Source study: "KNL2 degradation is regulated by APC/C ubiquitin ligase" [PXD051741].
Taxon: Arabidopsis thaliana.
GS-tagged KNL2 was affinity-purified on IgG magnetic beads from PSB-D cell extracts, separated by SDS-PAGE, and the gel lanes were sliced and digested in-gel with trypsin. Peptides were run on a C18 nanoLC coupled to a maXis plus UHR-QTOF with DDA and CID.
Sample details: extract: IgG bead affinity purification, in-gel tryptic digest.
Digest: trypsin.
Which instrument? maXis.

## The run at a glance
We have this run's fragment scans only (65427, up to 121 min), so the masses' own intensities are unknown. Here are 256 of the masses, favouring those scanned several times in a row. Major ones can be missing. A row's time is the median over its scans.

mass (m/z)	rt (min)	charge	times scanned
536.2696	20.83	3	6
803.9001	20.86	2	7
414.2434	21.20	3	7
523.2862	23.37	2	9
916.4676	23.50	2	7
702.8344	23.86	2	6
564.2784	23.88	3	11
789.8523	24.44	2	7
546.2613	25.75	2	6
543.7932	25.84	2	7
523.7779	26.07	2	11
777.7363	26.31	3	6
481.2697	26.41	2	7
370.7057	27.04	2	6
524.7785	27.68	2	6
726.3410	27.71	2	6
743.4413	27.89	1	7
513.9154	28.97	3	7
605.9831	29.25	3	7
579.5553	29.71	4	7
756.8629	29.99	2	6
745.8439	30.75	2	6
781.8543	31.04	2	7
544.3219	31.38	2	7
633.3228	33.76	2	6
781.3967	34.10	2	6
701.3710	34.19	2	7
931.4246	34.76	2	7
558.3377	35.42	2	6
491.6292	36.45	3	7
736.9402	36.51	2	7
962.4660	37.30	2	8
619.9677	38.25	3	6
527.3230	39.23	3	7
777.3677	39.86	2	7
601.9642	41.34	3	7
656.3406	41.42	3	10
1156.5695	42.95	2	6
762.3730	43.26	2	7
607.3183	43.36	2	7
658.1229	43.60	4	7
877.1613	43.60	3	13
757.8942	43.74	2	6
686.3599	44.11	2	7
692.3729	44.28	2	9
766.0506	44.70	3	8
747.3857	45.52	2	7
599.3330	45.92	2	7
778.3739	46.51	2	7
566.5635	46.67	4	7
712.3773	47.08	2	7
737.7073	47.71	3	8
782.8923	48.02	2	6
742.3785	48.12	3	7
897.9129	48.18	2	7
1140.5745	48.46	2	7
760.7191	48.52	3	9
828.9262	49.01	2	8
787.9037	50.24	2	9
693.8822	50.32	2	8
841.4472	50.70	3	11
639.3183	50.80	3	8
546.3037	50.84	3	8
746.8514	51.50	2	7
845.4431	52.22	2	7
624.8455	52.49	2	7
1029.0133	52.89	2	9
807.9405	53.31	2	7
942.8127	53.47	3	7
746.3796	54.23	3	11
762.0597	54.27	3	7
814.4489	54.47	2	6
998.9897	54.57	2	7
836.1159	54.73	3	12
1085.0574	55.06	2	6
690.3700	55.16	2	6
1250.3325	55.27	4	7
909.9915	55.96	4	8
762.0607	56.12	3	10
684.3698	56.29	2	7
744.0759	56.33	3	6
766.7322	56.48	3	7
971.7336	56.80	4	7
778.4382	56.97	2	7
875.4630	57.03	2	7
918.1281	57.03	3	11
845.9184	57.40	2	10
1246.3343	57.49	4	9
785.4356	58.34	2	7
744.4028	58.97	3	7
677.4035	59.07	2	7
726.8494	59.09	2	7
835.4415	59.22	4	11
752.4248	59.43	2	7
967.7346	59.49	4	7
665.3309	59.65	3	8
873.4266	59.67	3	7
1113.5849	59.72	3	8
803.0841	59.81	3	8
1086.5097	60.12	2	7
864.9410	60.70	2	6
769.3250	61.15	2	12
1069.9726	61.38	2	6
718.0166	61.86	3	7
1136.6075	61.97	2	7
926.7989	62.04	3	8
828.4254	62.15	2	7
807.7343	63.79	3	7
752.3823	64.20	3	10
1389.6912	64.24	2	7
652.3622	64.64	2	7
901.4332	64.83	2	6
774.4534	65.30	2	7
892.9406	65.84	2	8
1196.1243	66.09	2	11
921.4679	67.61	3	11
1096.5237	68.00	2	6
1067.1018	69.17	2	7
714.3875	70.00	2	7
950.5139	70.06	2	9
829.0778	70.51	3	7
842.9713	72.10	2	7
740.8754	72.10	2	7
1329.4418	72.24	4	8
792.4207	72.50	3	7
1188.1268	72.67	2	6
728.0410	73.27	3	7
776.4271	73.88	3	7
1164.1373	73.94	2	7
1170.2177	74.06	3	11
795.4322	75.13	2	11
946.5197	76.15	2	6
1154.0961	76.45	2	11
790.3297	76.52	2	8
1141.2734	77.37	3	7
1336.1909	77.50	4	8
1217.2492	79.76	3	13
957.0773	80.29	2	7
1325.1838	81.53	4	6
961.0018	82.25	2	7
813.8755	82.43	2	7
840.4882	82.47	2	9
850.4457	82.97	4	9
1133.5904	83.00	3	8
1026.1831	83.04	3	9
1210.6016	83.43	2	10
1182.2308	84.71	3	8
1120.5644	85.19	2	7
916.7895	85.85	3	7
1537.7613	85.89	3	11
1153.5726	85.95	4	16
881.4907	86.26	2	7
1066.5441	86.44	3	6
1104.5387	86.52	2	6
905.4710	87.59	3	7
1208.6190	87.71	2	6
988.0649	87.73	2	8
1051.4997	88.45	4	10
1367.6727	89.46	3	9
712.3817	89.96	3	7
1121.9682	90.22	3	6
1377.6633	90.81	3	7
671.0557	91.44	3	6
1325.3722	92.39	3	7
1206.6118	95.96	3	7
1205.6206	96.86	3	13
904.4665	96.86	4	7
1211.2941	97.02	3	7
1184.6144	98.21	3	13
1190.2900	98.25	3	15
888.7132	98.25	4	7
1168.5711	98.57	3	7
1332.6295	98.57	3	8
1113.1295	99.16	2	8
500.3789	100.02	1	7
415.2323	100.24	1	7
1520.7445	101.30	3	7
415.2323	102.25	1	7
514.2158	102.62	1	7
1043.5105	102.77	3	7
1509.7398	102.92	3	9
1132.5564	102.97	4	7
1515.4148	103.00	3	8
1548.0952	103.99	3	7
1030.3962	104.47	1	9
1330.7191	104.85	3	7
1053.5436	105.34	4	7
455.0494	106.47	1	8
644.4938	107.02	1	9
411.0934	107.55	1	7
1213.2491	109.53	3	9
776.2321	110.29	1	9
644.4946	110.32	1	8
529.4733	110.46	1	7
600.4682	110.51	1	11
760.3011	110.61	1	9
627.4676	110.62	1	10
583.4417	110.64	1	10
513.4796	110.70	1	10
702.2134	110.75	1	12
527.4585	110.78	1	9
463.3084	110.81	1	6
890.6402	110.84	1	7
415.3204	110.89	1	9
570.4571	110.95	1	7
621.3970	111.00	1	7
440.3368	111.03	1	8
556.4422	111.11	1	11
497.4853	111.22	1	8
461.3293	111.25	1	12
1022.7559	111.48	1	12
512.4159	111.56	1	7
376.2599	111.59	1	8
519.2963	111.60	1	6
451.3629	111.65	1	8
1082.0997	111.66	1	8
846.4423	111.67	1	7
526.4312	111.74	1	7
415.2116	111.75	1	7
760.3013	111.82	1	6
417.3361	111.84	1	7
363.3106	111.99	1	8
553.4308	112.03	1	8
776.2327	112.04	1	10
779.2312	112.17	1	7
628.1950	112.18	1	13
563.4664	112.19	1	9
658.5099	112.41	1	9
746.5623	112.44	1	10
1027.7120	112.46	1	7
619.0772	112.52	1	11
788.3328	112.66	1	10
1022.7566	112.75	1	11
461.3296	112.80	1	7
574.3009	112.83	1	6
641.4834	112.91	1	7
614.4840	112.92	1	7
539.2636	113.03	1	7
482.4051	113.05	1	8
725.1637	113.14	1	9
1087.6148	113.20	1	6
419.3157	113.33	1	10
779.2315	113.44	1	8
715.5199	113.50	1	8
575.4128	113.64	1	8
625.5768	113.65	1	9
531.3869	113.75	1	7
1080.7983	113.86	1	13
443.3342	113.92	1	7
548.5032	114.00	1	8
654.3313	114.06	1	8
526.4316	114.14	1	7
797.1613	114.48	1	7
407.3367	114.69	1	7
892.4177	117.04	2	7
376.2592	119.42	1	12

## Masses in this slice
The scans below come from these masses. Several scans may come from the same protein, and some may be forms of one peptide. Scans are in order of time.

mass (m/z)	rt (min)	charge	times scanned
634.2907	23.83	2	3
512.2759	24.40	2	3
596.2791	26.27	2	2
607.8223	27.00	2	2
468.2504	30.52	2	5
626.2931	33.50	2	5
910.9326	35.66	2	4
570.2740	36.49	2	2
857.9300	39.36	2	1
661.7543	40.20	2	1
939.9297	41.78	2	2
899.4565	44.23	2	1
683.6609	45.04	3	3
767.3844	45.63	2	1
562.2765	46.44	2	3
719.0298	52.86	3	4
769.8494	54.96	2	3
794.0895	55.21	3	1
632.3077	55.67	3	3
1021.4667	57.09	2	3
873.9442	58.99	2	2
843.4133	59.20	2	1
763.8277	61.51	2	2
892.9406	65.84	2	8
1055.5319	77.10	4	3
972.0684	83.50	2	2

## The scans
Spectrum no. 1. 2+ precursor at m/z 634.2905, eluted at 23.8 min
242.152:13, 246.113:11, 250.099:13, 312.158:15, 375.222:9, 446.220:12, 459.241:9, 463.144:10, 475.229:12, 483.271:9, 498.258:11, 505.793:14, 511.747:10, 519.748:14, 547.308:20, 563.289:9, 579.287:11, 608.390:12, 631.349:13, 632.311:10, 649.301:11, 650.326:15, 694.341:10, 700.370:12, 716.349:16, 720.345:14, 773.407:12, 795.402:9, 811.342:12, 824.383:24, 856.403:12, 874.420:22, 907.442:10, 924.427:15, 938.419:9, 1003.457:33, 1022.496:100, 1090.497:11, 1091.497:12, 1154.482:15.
Annotated peaks: 375.22 = y3+ +IDK, 547.31 = y5+ +AT, 694.34 = y6+ +M[Oxidation], 1154.48 = y10+, 459.24 = y4-NH3+, 1003.46 = y9-CH4SO+, 312.16 = b3-H2O+
Peptide: LSEDEM[Oxidation]ATIDK
Confidence: good, 90%

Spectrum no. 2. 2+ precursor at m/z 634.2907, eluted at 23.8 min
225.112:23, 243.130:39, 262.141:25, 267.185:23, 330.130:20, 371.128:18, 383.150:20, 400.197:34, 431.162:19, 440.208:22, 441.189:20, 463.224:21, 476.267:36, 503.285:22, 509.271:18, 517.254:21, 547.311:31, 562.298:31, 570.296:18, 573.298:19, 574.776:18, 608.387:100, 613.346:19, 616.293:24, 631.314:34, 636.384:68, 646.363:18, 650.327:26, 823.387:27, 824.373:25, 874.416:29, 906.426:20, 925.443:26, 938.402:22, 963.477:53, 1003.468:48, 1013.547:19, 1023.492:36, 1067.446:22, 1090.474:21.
Annotated peaks: 262.14 = y2+ +DK, 476.27 = y4+ +TI, 547.31 = y5+ +A, 823.39 = y7+ +EM[Oxidation], 938.40 = y8+ +D, 1067.45 = y9+ +E, 874.42 = y8-CH4SO+
Peptide: LSEDEM[Oxidation]ATIDK
Confidence: good, 90%

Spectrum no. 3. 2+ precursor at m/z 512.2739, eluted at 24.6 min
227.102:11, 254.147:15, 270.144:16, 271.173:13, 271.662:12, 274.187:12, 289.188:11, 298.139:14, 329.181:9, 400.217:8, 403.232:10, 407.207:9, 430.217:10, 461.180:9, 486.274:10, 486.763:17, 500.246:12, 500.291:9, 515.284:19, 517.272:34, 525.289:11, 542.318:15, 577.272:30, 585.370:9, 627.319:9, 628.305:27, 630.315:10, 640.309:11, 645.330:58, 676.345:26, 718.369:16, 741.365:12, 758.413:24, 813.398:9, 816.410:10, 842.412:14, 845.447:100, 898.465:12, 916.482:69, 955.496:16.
Annotated peaks: 577.27 = y5+, 676.35 = y6+ +V, 813.40 = y7+ +H, 407.21 = y7++, 461.18 = y4-NH3+
Peptide: LPHVVMGDR
Confidence: good, 90%

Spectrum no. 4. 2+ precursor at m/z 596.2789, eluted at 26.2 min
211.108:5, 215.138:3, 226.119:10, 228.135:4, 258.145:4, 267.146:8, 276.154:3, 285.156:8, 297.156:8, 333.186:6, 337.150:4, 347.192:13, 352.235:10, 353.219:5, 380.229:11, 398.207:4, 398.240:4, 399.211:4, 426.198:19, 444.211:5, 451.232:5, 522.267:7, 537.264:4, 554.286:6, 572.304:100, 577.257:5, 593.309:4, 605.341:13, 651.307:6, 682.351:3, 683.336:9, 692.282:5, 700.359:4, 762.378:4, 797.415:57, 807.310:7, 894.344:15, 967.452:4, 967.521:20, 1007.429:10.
Annotated peaks: 333.19 = y3+ +ASR, 577.26 = y5+ +ED, 692.28 = y6+ +D, 807.31 = y7+ +D, 894.34 = y8+ +S, 1007.43 = y9+ +L
Peptide: AILSDDEDASR
Confidence: good, 90%

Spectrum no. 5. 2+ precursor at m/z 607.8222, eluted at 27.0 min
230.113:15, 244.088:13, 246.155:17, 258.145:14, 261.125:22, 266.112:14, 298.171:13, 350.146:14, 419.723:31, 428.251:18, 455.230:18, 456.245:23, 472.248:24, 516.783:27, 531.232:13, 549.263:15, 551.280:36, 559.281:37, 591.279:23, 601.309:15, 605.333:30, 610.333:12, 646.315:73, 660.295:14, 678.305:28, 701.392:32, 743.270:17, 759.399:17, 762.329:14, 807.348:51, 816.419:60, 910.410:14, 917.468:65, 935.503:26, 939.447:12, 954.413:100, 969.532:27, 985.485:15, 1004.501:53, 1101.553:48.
Annotated peaks: 246.16 = y2+ +AR, 472.25 = y4+ +PE, 559.28 = y5+ +S, 646.32 = y6+ +S, 759.40 = y7+ +L, 816.42 = y8+ +G, 917.47 = y9+ +T, 1004.50 = y10+ +S, 1101.55 = y11+ +P, 551.28 = y11++, 456.25 = b5+, 428.25 = a5+, 258.15 = internal GLS
Peptide: IPSTGLSSPEAR
Confidence: firm, 99%
Looks chimeric with: IM[Oxidation]FEEEGTSR, 2+, precursor 607.77. Ions: 261.13 = b2+, 549.26 = y5+, 678.31 = y6+, 807.35 = y7+, 954.41 = y8+

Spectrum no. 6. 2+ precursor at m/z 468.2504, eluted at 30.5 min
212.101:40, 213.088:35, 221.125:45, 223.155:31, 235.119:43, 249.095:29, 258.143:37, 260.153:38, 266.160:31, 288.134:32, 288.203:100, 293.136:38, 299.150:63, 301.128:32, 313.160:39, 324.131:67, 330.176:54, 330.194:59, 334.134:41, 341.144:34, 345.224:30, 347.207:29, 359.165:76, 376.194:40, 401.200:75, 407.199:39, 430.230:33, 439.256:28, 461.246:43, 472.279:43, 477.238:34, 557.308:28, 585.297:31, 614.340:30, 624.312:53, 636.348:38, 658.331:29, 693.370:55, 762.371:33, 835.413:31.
Annotated peaks: 376.19 = y3+ +SNR, 636.35 = y5+ +FI, 693.37 = y6+ +G, 359.17 = y3-NH3+
Peptide: LEGFISNR
Confidence: fair, 70%

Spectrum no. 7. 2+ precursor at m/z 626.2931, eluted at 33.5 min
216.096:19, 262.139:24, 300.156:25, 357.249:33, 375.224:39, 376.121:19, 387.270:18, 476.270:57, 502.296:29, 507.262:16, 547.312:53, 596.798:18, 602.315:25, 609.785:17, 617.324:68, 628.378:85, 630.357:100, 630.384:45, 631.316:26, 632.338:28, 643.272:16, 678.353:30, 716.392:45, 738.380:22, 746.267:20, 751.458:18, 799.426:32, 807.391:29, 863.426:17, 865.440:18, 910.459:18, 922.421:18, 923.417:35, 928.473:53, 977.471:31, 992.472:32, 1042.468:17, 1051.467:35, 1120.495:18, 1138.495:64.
Compared with scan 1, this peptide measures about 15.99 Da lighter. The peaks in common include scan 1's y3+ and y5+. Shifted by that mass: that scan's y6+ to 678.35, y10+ to 1138.50.
Annotated peaks: 262.14 = y2+ +DK, 375.22 = y3+ +I, 476.27 = y4+ +T, 547.31 = y5+ +A, 678.35 = y6+ +M, 807.39 = y7+ +E, 922.42 = y8+ +D, 1051.47 = y9+ +E, 1138.50 = y10+ +S, 1120.50 = y10-H2O+, 376.12 = internal DEM
Peptide: LSEDEMATIDK
Confidence: firm, 99%

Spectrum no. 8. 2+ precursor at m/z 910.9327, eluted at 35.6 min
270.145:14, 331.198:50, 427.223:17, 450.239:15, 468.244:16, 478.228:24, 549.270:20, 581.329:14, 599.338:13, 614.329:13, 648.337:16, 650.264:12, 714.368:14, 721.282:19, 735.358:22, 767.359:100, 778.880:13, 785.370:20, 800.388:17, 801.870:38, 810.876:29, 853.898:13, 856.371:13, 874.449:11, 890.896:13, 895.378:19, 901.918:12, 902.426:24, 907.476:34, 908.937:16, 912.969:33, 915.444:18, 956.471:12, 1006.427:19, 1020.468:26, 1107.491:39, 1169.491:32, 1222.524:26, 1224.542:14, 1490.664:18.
Annotated peaks: 331.20 = y3+ +PSK, 478.23 = y4+ +M[Oxidation], 549.27 = y5+ +A, 648.34 = y6+ +V, 1020.47 = y10+, 1107.49 = y11+ +S, 1222.52 = y12+ +D, 767.36 = y15++ +PTL, 810.88 = y16++ +S, 599.34 = b6+, 714.37 = b7+ +D, 1490.66 = b15+, 956.47 = y10-CH4SO+, 735.36 = y15-CH4SO++, 778.88 = y16-CH4SO++, 801.87 = y16-H2O++, 270.15 = b3-H2O+, 468.24 = b5-H2O+, 581.33 = b6-H2O+, 901.92 = precursor-H2O++, 902.43 = precursor-NH3++
Peptide: ISSPTLDSGADEVAM[Oxidation]PSK
Confidence: firm, 99%

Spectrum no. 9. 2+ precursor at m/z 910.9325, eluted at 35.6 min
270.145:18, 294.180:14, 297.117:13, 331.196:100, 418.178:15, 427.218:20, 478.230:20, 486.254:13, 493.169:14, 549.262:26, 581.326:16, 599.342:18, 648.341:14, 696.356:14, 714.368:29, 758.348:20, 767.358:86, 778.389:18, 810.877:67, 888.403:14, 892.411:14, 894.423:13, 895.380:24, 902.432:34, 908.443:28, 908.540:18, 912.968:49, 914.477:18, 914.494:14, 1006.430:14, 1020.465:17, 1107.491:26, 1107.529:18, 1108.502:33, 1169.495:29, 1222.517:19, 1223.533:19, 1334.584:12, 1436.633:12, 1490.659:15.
Same precursor as scan 8 and at about the same time. The peaks in common include scan 8's y4+, y5+, y6+, y10+, y11+, y12+, y15++ and y16++.
Annotated peaks: 331.20 = y3+ +PSK, 478.23 = y4+ +M[Oxidation], 549.26 = y5+ +A, 648.34 = y6+ +V, 892.41 = y8+ +DE, 1020.47 = y10+ +GA, 1107.49 = y11+ +S, 1222.52 = y12+ +D, 1436.63 = y14+ +TL, 767.36 = y15++ +P, 810.88 = y16++ +S, 486.25 = b5+, 599.34 = b6+ +L, 714.37 = b7+ +D, 1490.66 = b15+, 758.35 = y15-H2O++, 270.15 = b3-H2O+, 581.33 = b6-H2O+, 696.36 = b7-H2O+, 902.43 = precursor-NH3++, 427.22 = internal PTLD, 1108.50 = y11+ iso1
Peptide: ISSPTLDSGADEVAM[Oxidation]PSK
Confidence: firm, 99%

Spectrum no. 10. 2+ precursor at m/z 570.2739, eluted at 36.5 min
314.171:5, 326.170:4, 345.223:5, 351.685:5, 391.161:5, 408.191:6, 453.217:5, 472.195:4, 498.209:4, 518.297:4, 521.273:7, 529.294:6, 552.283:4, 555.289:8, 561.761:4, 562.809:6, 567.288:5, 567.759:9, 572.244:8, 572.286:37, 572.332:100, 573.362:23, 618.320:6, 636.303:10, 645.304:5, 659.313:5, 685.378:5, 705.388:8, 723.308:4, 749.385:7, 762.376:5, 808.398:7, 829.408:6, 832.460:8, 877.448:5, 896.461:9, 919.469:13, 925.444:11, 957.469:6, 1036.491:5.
Annotated peaks: 408.19 = y3+ +M[Oxidation]NK, 521.27 = y4+ +I, 636.30 = y5+ +D, 749.39 = y6+ +I, 896.46 = y7+ +F, 391.16 = b3+ +NEF, 832.46 = y7-CH4SO+, 561.76 = precursor-NH3++
Peptide: NEFIDIM[Oxidation]NK
Confidence: good, 90%

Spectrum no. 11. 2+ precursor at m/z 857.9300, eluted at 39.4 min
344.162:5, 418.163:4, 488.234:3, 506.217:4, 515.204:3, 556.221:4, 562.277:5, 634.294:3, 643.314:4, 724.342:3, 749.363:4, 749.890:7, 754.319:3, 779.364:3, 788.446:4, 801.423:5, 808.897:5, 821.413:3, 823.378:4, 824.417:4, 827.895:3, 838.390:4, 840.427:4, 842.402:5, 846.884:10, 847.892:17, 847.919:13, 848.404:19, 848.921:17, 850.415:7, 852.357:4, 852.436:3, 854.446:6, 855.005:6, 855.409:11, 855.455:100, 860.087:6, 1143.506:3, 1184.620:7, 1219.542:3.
Annotated peaks: 562.28 = y5+, 788.45 = y7+ +LL, 1184.62 = y11+, 749.89 = y14++ +NSL, 848.92 = precursor-H2O++
Peptide: TDNSLTGTHLLC[Carbamidomethyl]AVGR
Confidence: good, 90%

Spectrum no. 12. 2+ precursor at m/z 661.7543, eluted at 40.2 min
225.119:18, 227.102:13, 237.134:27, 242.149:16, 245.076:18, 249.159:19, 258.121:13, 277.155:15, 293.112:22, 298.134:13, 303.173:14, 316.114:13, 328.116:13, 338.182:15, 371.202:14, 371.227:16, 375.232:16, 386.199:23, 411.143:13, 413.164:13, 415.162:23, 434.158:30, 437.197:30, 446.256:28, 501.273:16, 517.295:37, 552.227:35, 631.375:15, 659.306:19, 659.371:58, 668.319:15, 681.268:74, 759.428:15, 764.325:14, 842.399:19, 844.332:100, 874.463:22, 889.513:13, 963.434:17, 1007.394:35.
Annotated peaks: 437.20 = y3+ +MMR, 552.23 = y4+ +D, 681.27 = y5+ +E, 844.33 = y6+ +Y, 1007.39 = y7+ +Y, 316.11 = b3+ +EGE
Peptide: EGEYYEDMMR
Confidence: firm, 99%

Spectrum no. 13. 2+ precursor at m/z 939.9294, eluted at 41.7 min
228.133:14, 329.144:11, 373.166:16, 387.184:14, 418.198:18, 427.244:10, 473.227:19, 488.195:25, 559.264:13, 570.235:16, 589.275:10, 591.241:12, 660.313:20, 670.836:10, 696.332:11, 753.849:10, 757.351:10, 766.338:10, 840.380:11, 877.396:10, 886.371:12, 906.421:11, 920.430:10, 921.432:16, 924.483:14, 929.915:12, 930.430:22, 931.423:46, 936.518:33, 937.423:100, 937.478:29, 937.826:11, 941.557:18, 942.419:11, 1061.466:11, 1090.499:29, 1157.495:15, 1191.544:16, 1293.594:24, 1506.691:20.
Annotated peaks: 660.31 = y5+, 1090.50 = y10+, 1191.54 = y11+ +T, 696.33 = y13++ +VT, 1506.69 = y14+ +D, 753.85 = y14++, 373.17 = b2+ +WW, 488.20 = b3+ +D, 1061.47 = b9+, 931.42 = precursor-NH3++
Peptide: WWDVTTGQSSAFNSHR
Confidence: good, 90%

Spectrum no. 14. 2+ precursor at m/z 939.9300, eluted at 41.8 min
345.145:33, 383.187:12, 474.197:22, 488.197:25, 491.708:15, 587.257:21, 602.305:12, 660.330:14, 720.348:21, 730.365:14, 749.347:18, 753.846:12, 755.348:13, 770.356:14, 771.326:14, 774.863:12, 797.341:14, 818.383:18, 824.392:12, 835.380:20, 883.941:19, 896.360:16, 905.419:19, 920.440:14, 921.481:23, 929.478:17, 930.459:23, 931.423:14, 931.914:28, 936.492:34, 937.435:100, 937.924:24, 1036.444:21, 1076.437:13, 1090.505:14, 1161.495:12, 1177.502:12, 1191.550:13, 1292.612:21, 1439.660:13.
The same precursor as scan 13 and at about the same time. The peaks in common include that scan's b3+, y10+, y11+ and y14++.
Annotated peaks: 660.33 = y5+, 818.38 = y7+ +SA, 905.42 = y8+ +S, 1090.51 = y10+ +GQ, 1191.55 = y11+ +T, 1292.61 = y12+ +T, 753.85 = y14++ +DV, 488.20 = b3+ +WWD, 587.26 = b4+ +V, 931.42 = precursor-NH3++
Peptide: WWDVTTGQSSAFNSHR
Confidence: firm, 99%

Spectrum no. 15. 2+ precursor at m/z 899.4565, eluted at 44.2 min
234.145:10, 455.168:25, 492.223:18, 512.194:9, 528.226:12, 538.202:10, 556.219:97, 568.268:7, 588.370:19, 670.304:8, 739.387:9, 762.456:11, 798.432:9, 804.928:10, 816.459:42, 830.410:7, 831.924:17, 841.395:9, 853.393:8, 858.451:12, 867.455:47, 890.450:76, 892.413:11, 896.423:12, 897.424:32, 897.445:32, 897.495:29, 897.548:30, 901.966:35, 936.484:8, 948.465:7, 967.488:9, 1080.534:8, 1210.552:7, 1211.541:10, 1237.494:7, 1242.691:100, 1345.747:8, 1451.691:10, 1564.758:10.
Annotated peaks: 234.15 = y2+ +SK, 588.37 = y5+ +QLI, 1242.69 = y11+, 804.93 = y14++ +QHT, 455.17 = b3+ +[Acetyl]-M[Oxidation]QH, 556.22 = b4+ +T, 853.39 = b7+ +PVT, 1210.55 = b10+ +IED, 1451.69 = b12+ +QL, 1564.76 = b13+ +I, 492.22 = b4-CH4SO+, 538.20 = b4-H2O+, 948.47 = b8-H2O+, 528.23 = a4+, 867.46 = precursor-CH4SO++, 890.45 = precursor-H2O++
Peptide: [Acetyl]-M[Oxidation]QHTPVTIEDQLISK
Confidence: firm, 99%

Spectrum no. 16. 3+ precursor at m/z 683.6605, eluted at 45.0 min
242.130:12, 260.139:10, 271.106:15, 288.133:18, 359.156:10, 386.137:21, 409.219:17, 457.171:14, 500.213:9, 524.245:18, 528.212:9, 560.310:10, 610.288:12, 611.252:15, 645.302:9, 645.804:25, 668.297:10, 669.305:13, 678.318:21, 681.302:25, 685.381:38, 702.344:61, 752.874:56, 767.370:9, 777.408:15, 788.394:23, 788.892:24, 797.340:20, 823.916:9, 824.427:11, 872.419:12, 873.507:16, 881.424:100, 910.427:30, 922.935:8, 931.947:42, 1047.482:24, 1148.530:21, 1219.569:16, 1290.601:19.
Annotated peaks: 409.22 = y3+ +YAR, 524.25 = y4+ +D, 668.30 = y6+ +GS, 797.34 = y7+ +E, 910.43 = y8+ +L, 1047.48 = y9+ +H, 1148.53 = y10+ +T, 1219.57 = y11+ +A, 610.29 = y11++, 1290.60 = y12+ +A, 645.80 = y12++, 702.34 = y13++ +L, 752.87 = y14++ +T, 788.39 = y15++ +A, 823.92 = y16++ +A, 881.42 = y17++ +D, 931.95 = y18++ +T, 288.13 = b2+ +WT, 872.42 = y17-H2O++, 922.94 = y18-H2O++, 260.14 = a2+, 359.16 = internal TDAA, 788.89 = y15++ iso1
Peptide: WTDAATLAATHLEGSDYAR
Confidence: firm, 99%

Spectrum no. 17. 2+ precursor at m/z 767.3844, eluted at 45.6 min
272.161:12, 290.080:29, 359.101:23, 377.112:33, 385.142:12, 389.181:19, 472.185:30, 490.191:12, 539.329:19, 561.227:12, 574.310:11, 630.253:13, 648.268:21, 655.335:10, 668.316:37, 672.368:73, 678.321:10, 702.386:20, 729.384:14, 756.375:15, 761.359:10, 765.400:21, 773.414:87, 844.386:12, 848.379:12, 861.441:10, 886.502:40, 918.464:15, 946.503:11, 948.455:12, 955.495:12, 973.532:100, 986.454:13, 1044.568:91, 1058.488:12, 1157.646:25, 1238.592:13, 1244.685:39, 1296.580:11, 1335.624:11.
Annotated peaks: 672.37 = y6+, 773.41 = y7+ +T, 886.50 = y8+ +L, 973.53 = y9+ +S, 1044.57 = y10+ +A, 1157.65 = y11+ +L, 1244.69 = y12+ +S, 290.08 = b2+ +C[Carbamidomethyl]E, 377.11 = b3+ +S, 490.19 = b4+ +L, 561.23 = b5+ +A, 648.27 = b6+ +S, 761.36 = b7+ +L, 655.34 = y6-NH3+, 359.10 = b3-H2O+, 472.19 = b4-H2O+, 630.25 = b6-H2O+, 844.39 = b8-H2O+, 272.16 = internal SLA
Peptide: C[Carbamidomethyl]ESLASLTPATLDR
Confidence: firm, 99%

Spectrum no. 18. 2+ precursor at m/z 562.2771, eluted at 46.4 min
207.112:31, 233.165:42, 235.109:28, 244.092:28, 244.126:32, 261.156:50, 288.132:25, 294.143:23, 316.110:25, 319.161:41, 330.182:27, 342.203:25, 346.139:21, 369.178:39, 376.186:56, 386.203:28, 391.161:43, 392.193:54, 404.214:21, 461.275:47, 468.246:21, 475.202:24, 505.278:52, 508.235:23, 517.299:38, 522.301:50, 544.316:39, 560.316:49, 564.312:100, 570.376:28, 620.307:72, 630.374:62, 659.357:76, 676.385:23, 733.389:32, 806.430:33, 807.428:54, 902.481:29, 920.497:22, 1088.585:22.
Relative to scan 10, this peptide measures about 15.99 Da lighter. Recurring here: that scan's b3+. Moved by the same mass: that scan's y3+ to 392.19, y4+ to 505.28, y5+ to 620.31, y6+ to 733.39.
Annotated peaks: 261.16 = y2+ +NK, 392.19 = y3+ +M, 505.28 = y4+ +I, 620.31 = y5+ +D, 733.39 = y6+ +I, 244.09 = b2+ +NE, 391.16 = b3+ +F, 244.13 = y2-NH3+, 342.20 = internal IDI, 376.19 = internal FID
Peptide: NEFIDIMNK
Confidence: firm, 99%

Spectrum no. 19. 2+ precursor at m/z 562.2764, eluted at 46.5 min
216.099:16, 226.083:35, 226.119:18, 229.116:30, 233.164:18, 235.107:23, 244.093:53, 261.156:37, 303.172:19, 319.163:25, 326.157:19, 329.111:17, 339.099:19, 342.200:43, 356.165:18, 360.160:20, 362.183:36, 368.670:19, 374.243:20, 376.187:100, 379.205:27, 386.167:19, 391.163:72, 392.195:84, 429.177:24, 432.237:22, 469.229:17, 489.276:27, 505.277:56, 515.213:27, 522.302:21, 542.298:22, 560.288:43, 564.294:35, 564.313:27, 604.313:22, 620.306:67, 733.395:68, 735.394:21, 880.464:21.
The same precursor as scan 18 and at about the same time. Shared peaks include scan 18's b2+, b3+, y2+, y3+, y4+, y5+ and y6+.
Annotated peaks: 261.16 = y2+ +NK, 392.20 = y3+ +M, 505.28 = y4+ +I, 620.31 = y5+ +D, 733.40 = y6+ +I, 880.46 = y7+ +F, 244.09 = b2+ +NE, 391.16 = b3+ +F, 226.08 = b2-H2O+, 216.10 = a2+, 342.20 = internal IDI, 360.16 = internal DIM, 376.19 = internal FID
Peptide: NEFIDIMNK
Confidence: firm, 99%

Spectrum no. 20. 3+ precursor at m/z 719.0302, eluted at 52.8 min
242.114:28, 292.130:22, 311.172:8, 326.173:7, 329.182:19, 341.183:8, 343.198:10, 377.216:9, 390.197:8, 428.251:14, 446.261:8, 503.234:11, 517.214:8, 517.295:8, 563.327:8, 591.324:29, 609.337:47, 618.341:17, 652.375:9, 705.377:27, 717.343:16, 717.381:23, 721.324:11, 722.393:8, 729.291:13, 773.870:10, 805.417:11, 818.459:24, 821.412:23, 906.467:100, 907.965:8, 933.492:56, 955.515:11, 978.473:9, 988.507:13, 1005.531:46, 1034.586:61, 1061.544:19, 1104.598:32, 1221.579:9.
Annotated peaks: 517.30 = y5+, 618.34 = y6+ +T, 705.38 = y7+ +S, 818.46 = y8+ +L, 933.49 = y9+ +D, 1061.54 = y10+ +Q, 1221.58 = y11+ +C[Carbamidomethyl], 773.87 = y14++ +PDL, 609.34 = b6+, 821.41 = b8+ +PD, 591.32 = b6-H2O+, 717.34 = b13-NH3++
Peptide: LGHTSIPDLC[Carbamidomethyl]QDLSTLEGAK
Confidence: good, 90%

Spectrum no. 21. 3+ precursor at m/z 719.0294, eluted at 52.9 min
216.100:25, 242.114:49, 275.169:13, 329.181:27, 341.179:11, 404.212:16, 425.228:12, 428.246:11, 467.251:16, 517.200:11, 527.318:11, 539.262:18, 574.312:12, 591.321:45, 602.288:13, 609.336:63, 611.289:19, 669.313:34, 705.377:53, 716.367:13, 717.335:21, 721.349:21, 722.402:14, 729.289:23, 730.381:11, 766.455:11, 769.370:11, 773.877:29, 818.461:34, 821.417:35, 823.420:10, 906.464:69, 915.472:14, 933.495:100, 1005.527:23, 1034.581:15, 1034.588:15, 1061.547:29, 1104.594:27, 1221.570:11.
The same precursor as scan 20 and at about the same time. Shared peaks include scan 20's b6+, b8+, y7+, y8+, y9+, y10+, y11+ and y14++.
Annotated peaks: 275.17 = y3+ +GAK, 404.21 = y4+ +E, 705.38 = y7+ +STL, 818.46 = y8+ +L, 933.50 = y9+ +D, 467.25 = y9++, 1061.55 = y10+ +Q, 1221.57 = y11+ +C[Carbamidomethyl], 611.29 = y11++, 773.88 = y14++ +PDL, 609.34 = b6+, 821.42 = b8+ +PD, 669.31 = b12++, 769.37 = b14++ +LS, 915.47 = y9-H2O+, 602.29 = y11-H2O++, 591.32 = b6-H2O+, 717.34 = b13-NH3++, 729.29 = internal PDLC[Carbamidomethyl]QD
Peptide: LGHTSIPDLC[Carbamidomethyl]QDLSTLEGAK
Confidence: firm, 99%

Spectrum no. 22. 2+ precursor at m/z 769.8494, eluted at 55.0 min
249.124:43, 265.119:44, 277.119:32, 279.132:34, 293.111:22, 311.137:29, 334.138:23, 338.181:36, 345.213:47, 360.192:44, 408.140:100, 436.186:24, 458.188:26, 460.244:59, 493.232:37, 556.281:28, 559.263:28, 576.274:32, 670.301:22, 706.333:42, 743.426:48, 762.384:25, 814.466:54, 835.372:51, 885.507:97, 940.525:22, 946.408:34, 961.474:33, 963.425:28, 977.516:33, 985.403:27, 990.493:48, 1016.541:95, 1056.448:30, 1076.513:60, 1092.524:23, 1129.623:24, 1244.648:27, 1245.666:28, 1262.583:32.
Annotated peaks: 559.26 = y5+, 706.33 = y6+ +F, 835.37 = y7+ +E, 963.43 = y8+ +Q, 1076.51 = y9+ +L, 1262.58 = y11+ +GE, 277.12 = b2+ +FE, 334.14 = b3+ +G, 576.27 = b5+ +EL, 946.41 = y8-NH3+, 249.12 = a2+
Peptide: FEGELQEFANHAF
Confidence: firm, 99%

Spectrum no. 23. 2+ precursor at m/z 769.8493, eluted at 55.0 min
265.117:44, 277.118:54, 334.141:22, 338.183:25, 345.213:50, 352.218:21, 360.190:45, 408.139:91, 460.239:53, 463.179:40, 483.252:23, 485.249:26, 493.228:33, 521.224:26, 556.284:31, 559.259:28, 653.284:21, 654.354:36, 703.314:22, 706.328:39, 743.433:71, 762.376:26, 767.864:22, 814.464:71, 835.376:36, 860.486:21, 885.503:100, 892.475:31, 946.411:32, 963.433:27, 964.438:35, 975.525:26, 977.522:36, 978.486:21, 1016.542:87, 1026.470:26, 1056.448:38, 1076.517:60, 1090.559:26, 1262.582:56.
The same precursor as scan 22 and at about the same time. Recurring here: scan 22's b2+, b3+, y5+, y6+, y7+, y8+, y9+ and y11+.
Annotated peaks: 559.26 = y5+, 706.33 = y6+ +F, 835.38 = y7+ +E, 963.43 = y8+ +Q, 1076.52 = y9+ +L, 1262.58 = y11+ +GE, 277.12 = b2+ +FE, 334.14 = b3+ +G, 463.18 = b4+ +E, 946.41 = y8-NH3+
Peptide: FEGELQEFANHAF
Confidence: firm, 99%

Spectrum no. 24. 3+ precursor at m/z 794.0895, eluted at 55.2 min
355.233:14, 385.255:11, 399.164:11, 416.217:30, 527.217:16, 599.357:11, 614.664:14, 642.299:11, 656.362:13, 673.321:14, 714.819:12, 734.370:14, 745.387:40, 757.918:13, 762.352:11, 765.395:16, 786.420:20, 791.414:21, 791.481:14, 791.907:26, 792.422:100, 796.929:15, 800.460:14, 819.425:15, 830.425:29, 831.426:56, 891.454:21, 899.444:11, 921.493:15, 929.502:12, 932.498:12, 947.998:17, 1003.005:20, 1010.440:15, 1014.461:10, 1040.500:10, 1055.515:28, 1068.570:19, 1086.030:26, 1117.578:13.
Annotated peaks: 765.40 = y7+, 891.45 = y16++, 948.00 = y17++ +L, 1068.57 = y19++ +LQ, 599.36 = b5+, 757.92 = b13++, 1117.58 = b20++
Peptide: MILQLGVKPSWFNTSSTTLEK
Confidence: good, 90%

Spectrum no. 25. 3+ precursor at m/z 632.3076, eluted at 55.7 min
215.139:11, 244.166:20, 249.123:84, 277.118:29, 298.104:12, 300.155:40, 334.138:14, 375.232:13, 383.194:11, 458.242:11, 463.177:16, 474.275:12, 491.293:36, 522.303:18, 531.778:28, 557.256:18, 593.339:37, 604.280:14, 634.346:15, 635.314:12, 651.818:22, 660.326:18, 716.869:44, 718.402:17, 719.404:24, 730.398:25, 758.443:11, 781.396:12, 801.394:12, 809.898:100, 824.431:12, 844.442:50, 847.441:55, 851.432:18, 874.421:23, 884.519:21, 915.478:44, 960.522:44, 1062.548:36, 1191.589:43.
Relative to scan 22, this peptide measures about 356.22 Da heavier. Shared peaks include that scan's b2+ and b3+. Moved by the same mass: scan 22's y5+ to 915.48 (y8+ here), y6+ to 1062.55 (y9+ here), y7+ to 1191.59 (y10+ here).
Annotated peaks: 375.23 = y3+ +SLR, 522.30 = y4+ +F, 593.34 = y5+ +A, 730.40 = y6+ +H, 844.44 = y7+ +N, 915.48 = y8+ +A, 458.24 = y8++, 1062.55 = y9+ +F, 531.78 = y9++, 1191.59 = y10+ +E, 660.33 = y11++ +Q, 716.87 = y12++ +L, 781.40 = y13++ +E, 809.90 = y14++ +G, 874.42 = y15++ +E, 277.12 = b2+ +FE, 334.14 = b3+ +G, 463.18 = b4+ +E, 651.82 = y11-NH3++, 801.39 = y14-NH3++, 249.12 = a2+, 300.16 = internal GEL
Peptide: FEGELQEFANHAFSLR
Confidence: firm, 99%

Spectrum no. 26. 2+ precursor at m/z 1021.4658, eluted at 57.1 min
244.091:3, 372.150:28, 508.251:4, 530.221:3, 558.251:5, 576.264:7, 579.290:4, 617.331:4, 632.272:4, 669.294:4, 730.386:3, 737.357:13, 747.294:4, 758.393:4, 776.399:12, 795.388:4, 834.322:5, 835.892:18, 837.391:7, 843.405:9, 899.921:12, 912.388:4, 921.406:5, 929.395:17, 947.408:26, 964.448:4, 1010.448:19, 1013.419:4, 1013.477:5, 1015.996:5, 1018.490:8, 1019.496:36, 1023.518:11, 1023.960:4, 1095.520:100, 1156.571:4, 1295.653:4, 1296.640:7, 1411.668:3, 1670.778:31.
Annotated peaks: 508.25 = y4+, 579.29 = y5+ +A, 737.36 = y7+ +SA, 1095.52 = y10+ +PNF, 1670.78 = y15+, 835.89 = y15++, 899.92 = y16++ +Q, 964.45 = y17++ +E, 244.09 = b2+ +NE, 372.15 = b3+ +Q, 632.27 = b5+ +PY, 747.29 = b6+ +D, 834.32 = b7+ +S, 947.41 = b8+ +I, 929.40 = b8-H2O+, 576.26 = internal PYDSI
Peptide: NEQPYDSIPNFSAADAFR
Confidence: firm, 99%

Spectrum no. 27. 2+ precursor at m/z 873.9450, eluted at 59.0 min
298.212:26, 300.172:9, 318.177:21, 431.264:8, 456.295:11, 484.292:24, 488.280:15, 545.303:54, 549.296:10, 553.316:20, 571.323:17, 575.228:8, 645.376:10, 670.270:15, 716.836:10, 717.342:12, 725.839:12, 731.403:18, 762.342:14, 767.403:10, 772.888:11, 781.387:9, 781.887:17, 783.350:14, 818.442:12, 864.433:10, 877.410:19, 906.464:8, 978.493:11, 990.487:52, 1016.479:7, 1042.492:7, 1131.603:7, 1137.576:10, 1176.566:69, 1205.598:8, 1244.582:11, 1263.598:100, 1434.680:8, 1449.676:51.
Annotated peaks: 318.18 = y3+ +GNK, 431.26 = y4+ +L, 488.28 = y5+ +G, 545.30 = y6+ +G, 731.40 = y8+ +SV, 818.44 = y9+ +S, 990.49 = y11+ +DG, 1176.57 = y12+ +W, 1263.60 = y13+ +S, 1449.68 = y14+ +W, 781.89 = y15++ +I, 298.21 = b3+ +AII, 484.29 = b4+ +W, 571.32 = b5+ +S, 1016.48 = b9+, 716.84 = y14-NH3++, 553.32 = b5-H2O+, 456.30 = a4+, 300.17 = internal IW, 575.23 = internal WSWD, 717.34 = y14-NH3++ iso1
Peptide: AIIWSWDGSSVGGLGNK
Confidence: firm, 99%

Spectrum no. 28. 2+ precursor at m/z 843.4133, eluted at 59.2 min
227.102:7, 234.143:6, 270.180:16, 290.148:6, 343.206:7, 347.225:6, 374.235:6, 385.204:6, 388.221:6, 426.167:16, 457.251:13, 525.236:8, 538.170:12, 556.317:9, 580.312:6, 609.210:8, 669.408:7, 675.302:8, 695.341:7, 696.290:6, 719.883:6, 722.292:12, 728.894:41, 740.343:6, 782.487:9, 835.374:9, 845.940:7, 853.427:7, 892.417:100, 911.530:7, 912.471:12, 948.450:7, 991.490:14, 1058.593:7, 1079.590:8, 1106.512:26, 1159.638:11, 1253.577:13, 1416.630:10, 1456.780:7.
Annotated peaks: 290.15 = y2+ +DR, 696.29 = y5+ +YQD, 892.42 = y7+ +PV, 991.49 = y8+ +V, 1106.51 = y9+ +D, 1253.58 = y10+ +F, 1416.63 = y11+ +Y, 270.18 = b3+ +GLV, 580.31 = b5+ +YF, 695.34 = b6+ +D, 426.17 = internal YFD, 525.24 = internal VYFD
Peptide: GLVYFDVPVYQDDR
Confidence: firm, 99%
Looks chimeric with: VEPEATFEILVNPAR, 2+, precursor 842.95. Ions: 343.21 = y3+, 457.25 = y4+, 556.32 = y5+, 669.41 = y6+, 782.49 = y7+, 911.53 = y8+, 1058.59 = y9+, 1456.78 = y13+

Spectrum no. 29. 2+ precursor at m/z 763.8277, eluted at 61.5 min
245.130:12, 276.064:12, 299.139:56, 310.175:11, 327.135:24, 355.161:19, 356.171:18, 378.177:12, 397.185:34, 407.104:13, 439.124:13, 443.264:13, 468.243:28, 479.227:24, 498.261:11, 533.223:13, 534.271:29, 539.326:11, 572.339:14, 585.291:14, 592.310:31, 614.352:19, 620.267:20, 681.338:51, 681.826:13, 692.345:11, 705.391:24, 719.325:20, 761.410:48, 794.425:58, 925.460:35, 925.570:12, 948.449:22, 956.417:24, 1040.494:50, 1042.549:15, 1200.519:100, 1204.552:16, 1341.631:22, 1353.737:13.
Annotated peaks: 534.27 = y4+, 681.34 = y5+ +F, 794.43 = y6+ +I, 925.46 = y7+ +M, 1040.49 = y8+ +D, 1200.52 = y9+ +C[Carbamidomethyl], 327.14 = b2+ +YY, 299.14 = a2+, 245.13 = internal MI, 276.06 = internal C[Carbamidomethyl]D, 407.10 = internal C[Carbamidomethyl]DM
Peptide: YYC[Carbamidomethyl]DMIFEVMR
Confidence: firm, 99%

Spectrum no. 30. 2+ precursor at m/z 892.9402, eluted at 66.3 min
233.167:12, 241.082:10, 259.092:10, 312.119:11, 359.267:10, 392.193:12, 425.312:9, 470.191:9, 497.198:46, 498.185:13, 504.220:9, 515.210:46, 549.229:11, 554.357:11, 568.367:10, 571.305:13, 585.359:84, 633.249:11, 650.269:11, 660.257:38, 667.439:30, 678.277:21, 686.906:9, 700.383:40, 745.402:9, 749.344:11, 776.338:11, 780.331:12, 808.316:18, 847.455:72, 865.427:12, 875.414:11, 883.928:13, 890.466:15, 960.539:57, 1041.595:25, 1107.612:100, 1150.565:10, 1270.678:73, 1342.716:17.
Annotated peaks: 359.27 = y3+ +VIK, 585.36 = y5+ +PE, 700.38 = y6+ +D, 847.46 = y7+ +F, 960.54 = y8+ +L, 1107.61 = y9+ +F, 1270.68 = y10+ +Y, 259.09 = b2+ +EE, 515.21 = b5+ +ANA, 678.28 = b6+ +Y, 241.08 = b2-H2O+, 312.12 = b3-H2O+, 497.20 = b5-H2O+, 498.19 = b5-NH3+, 660.26 = b6-H2O+, 808.32 = b7-NH3+, 883.93 = precursor-H2O++
Peptide: EEANAYFLFDPEVIK
Confidence: firm, 99%

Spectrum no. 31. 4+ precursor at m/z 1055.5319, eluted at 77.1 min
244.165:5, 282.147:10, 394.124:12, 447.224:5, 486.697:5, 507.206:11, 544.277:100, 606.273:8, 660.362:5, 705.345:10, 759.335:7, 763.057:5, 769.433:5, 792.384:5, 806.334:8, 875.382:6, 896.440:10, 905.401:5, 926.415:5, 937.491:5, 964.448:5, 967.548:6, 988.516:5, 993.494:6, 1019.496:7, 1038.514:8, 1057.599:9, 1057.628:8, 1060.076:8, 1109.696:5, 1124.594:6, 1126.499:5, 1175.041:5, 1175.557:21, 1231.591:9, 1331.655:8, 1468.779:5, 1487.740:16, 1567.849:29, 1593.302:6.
Annotated peaks: 1175.04 = y22++, 1231.59 = y23++ +L, 1331.66 = y25++ +TV, 394.12 = b3+ +DYD, 507.21 = b4+ +I, 606.27 = b5+ +V, 705.35 = b6+ +V, 792.38 = b7+ +S, 905.40 = b8-H2O+
Peptide: DYDIVVSMIPLPLTTVLPGPSGPVHFGPPSHSSMTQWMK
Confidence: tentative, 60%

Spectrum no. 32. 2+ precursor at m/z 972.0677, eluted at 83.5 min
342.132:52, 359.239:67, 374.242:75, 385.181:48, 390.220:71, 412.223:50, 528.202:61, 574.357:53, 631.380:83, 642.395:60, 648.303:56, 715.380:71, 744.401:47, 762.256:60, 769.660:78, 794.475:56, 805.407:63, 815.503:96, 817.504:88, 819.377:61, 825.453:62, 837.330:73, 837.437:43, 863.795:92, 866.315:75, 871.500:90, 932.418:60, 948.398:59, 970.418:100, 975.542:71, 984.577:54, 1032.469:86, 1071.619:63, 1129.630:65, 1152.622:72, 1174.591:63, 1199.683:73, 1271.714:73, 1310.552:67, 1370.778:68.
Annotated peaks: 359.24 = y3+ +ALR, 871.50 = y8+, 984.58 = y9+ +L, 1071.62 = y10+ +S, 1199.68 = y12+ +AG, 574.36 = b5+, 815.50 = b8+ +VAA
Peptide: ALILYVAAGSLQEALAALR
Confidence: good, 90%

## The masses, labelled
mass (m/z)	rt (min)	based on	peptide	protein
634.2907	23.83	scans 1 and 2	LSEDEM[Oxidation]ATIDK	T9I1.1
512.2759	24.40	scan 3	LPHVVMGDR	Transducin family protein / WD-40 repeat family protein (A0A654FC60)
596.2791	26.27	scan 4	AILSDDEDASR	T9I1.1
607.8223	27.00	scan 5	IPSTGLSSPEAR	Transducin family protein / WD-40 repeat family protein (A0A654FC60)
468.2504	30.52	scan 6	LEGFISNR (uncertain)	T9I1.1, if the peptide is right
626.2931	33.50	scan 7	LSEDEMATIDK	T9I1.1
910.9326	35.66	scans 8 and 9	ISSPTLDSGADEVAM[Oxidation]PSK	Transducin family protein / WD-40 repeat family protein (A0A654FC60)
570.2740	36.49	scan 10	NEFIDIM[Oxidation]NK	T9I1.1
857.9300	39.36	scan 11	TDNSLTGTHLLC[Carbamidomethyl]AVGR	Transducin family protein / WD-40 repeat family protein (A0A654FC60)
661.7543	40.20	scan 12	EGEYYEDMMR	T9I1.1
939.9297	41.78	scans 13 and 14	WWDVTTGQSSAFNSHR	Transducin family protein / WD-40 repeat family protein (A0A654FC60)
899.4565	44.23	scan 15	[Acetyl]-M[Oxidation]QHTPVTIEDQLISK	T9I1.1
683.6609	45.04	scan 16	WTDAATLAATHLEGSDYAR	Transducin family protein / WD-40 repeat family protein (A0A654FC60)
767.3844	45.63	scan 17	C[Carbamidomethyl]ESLASLTPATLDR	T9I1.1
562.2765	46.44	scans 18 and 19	NEFIDIMNK	T9I1.1
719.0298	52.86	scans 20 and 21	LGHTSIPDLC[Carbamidomethyl]QDLSTLEGAK	T9I1.1
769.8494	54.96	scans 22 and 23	FEGELQEFANHAF	T9I1.1
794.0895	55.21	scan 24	MILQLGVKPSWFNTSSTTLEK	Transducin family protein / WD-40 repeat family protein (A0A654FC60)
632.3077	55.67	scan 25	FEGELQEFANHAFSLR	T9I1.1
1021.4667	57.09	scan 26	NEQPYDSIPNFSAADAFR	T9I1.1
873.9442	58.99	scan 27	AIIWSWDGSSVGGLGNK	T9I1.1
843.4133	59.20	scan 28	GLVYFDVPVYQDDR	T9I1.1
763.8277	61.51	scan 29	YYC[Carbamidomethyl]DMIFEVMR	T9I1.1
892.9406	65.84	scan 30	EEANAYFLFDPEVIK	T9I1.1
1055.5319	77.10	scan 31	DYDIVVSMIPLPLTTVLPGPSGPVHFGPPSHSSMTQWMK (uncertain)	T9I1.1, if the peptide is right
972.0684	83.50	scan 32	ALILYVAAGSLQEALAALR	Transducin family protein / WD-40 repeat family protein (A0A654FC60)

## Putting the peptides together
- Scans 1, 2, 4, 7, 10, 12, 15, 17, 18, 19, 20, 21, 22, 23, 25, 26, 27, 28, 29 and 30: 14 peptides of Uncharacterized protein T9I1.1 (T9I1.1, Q9C7J0). These scans cover residues 1-15, 66-75, 126-154, 161-169, 216-226, 230-244, 250-263, 347-357, 426-461, 593-606 and 684-700 of its 1028 residues. Scans 6 and 31 may belong here too.
- Scans 3, 5, 8, 9, 11, 13, 14, 16, 24 and 32: 8 peptides of Transducin family protein / WD-40 repeat family protein (AN1_LOCUS14585, A0A654FC60). These scans cover residues 737-745, 751-766, 894-914, 1020-1049, 1152-1167, 1181-1199 and 1218-1236 of its 1319 residues.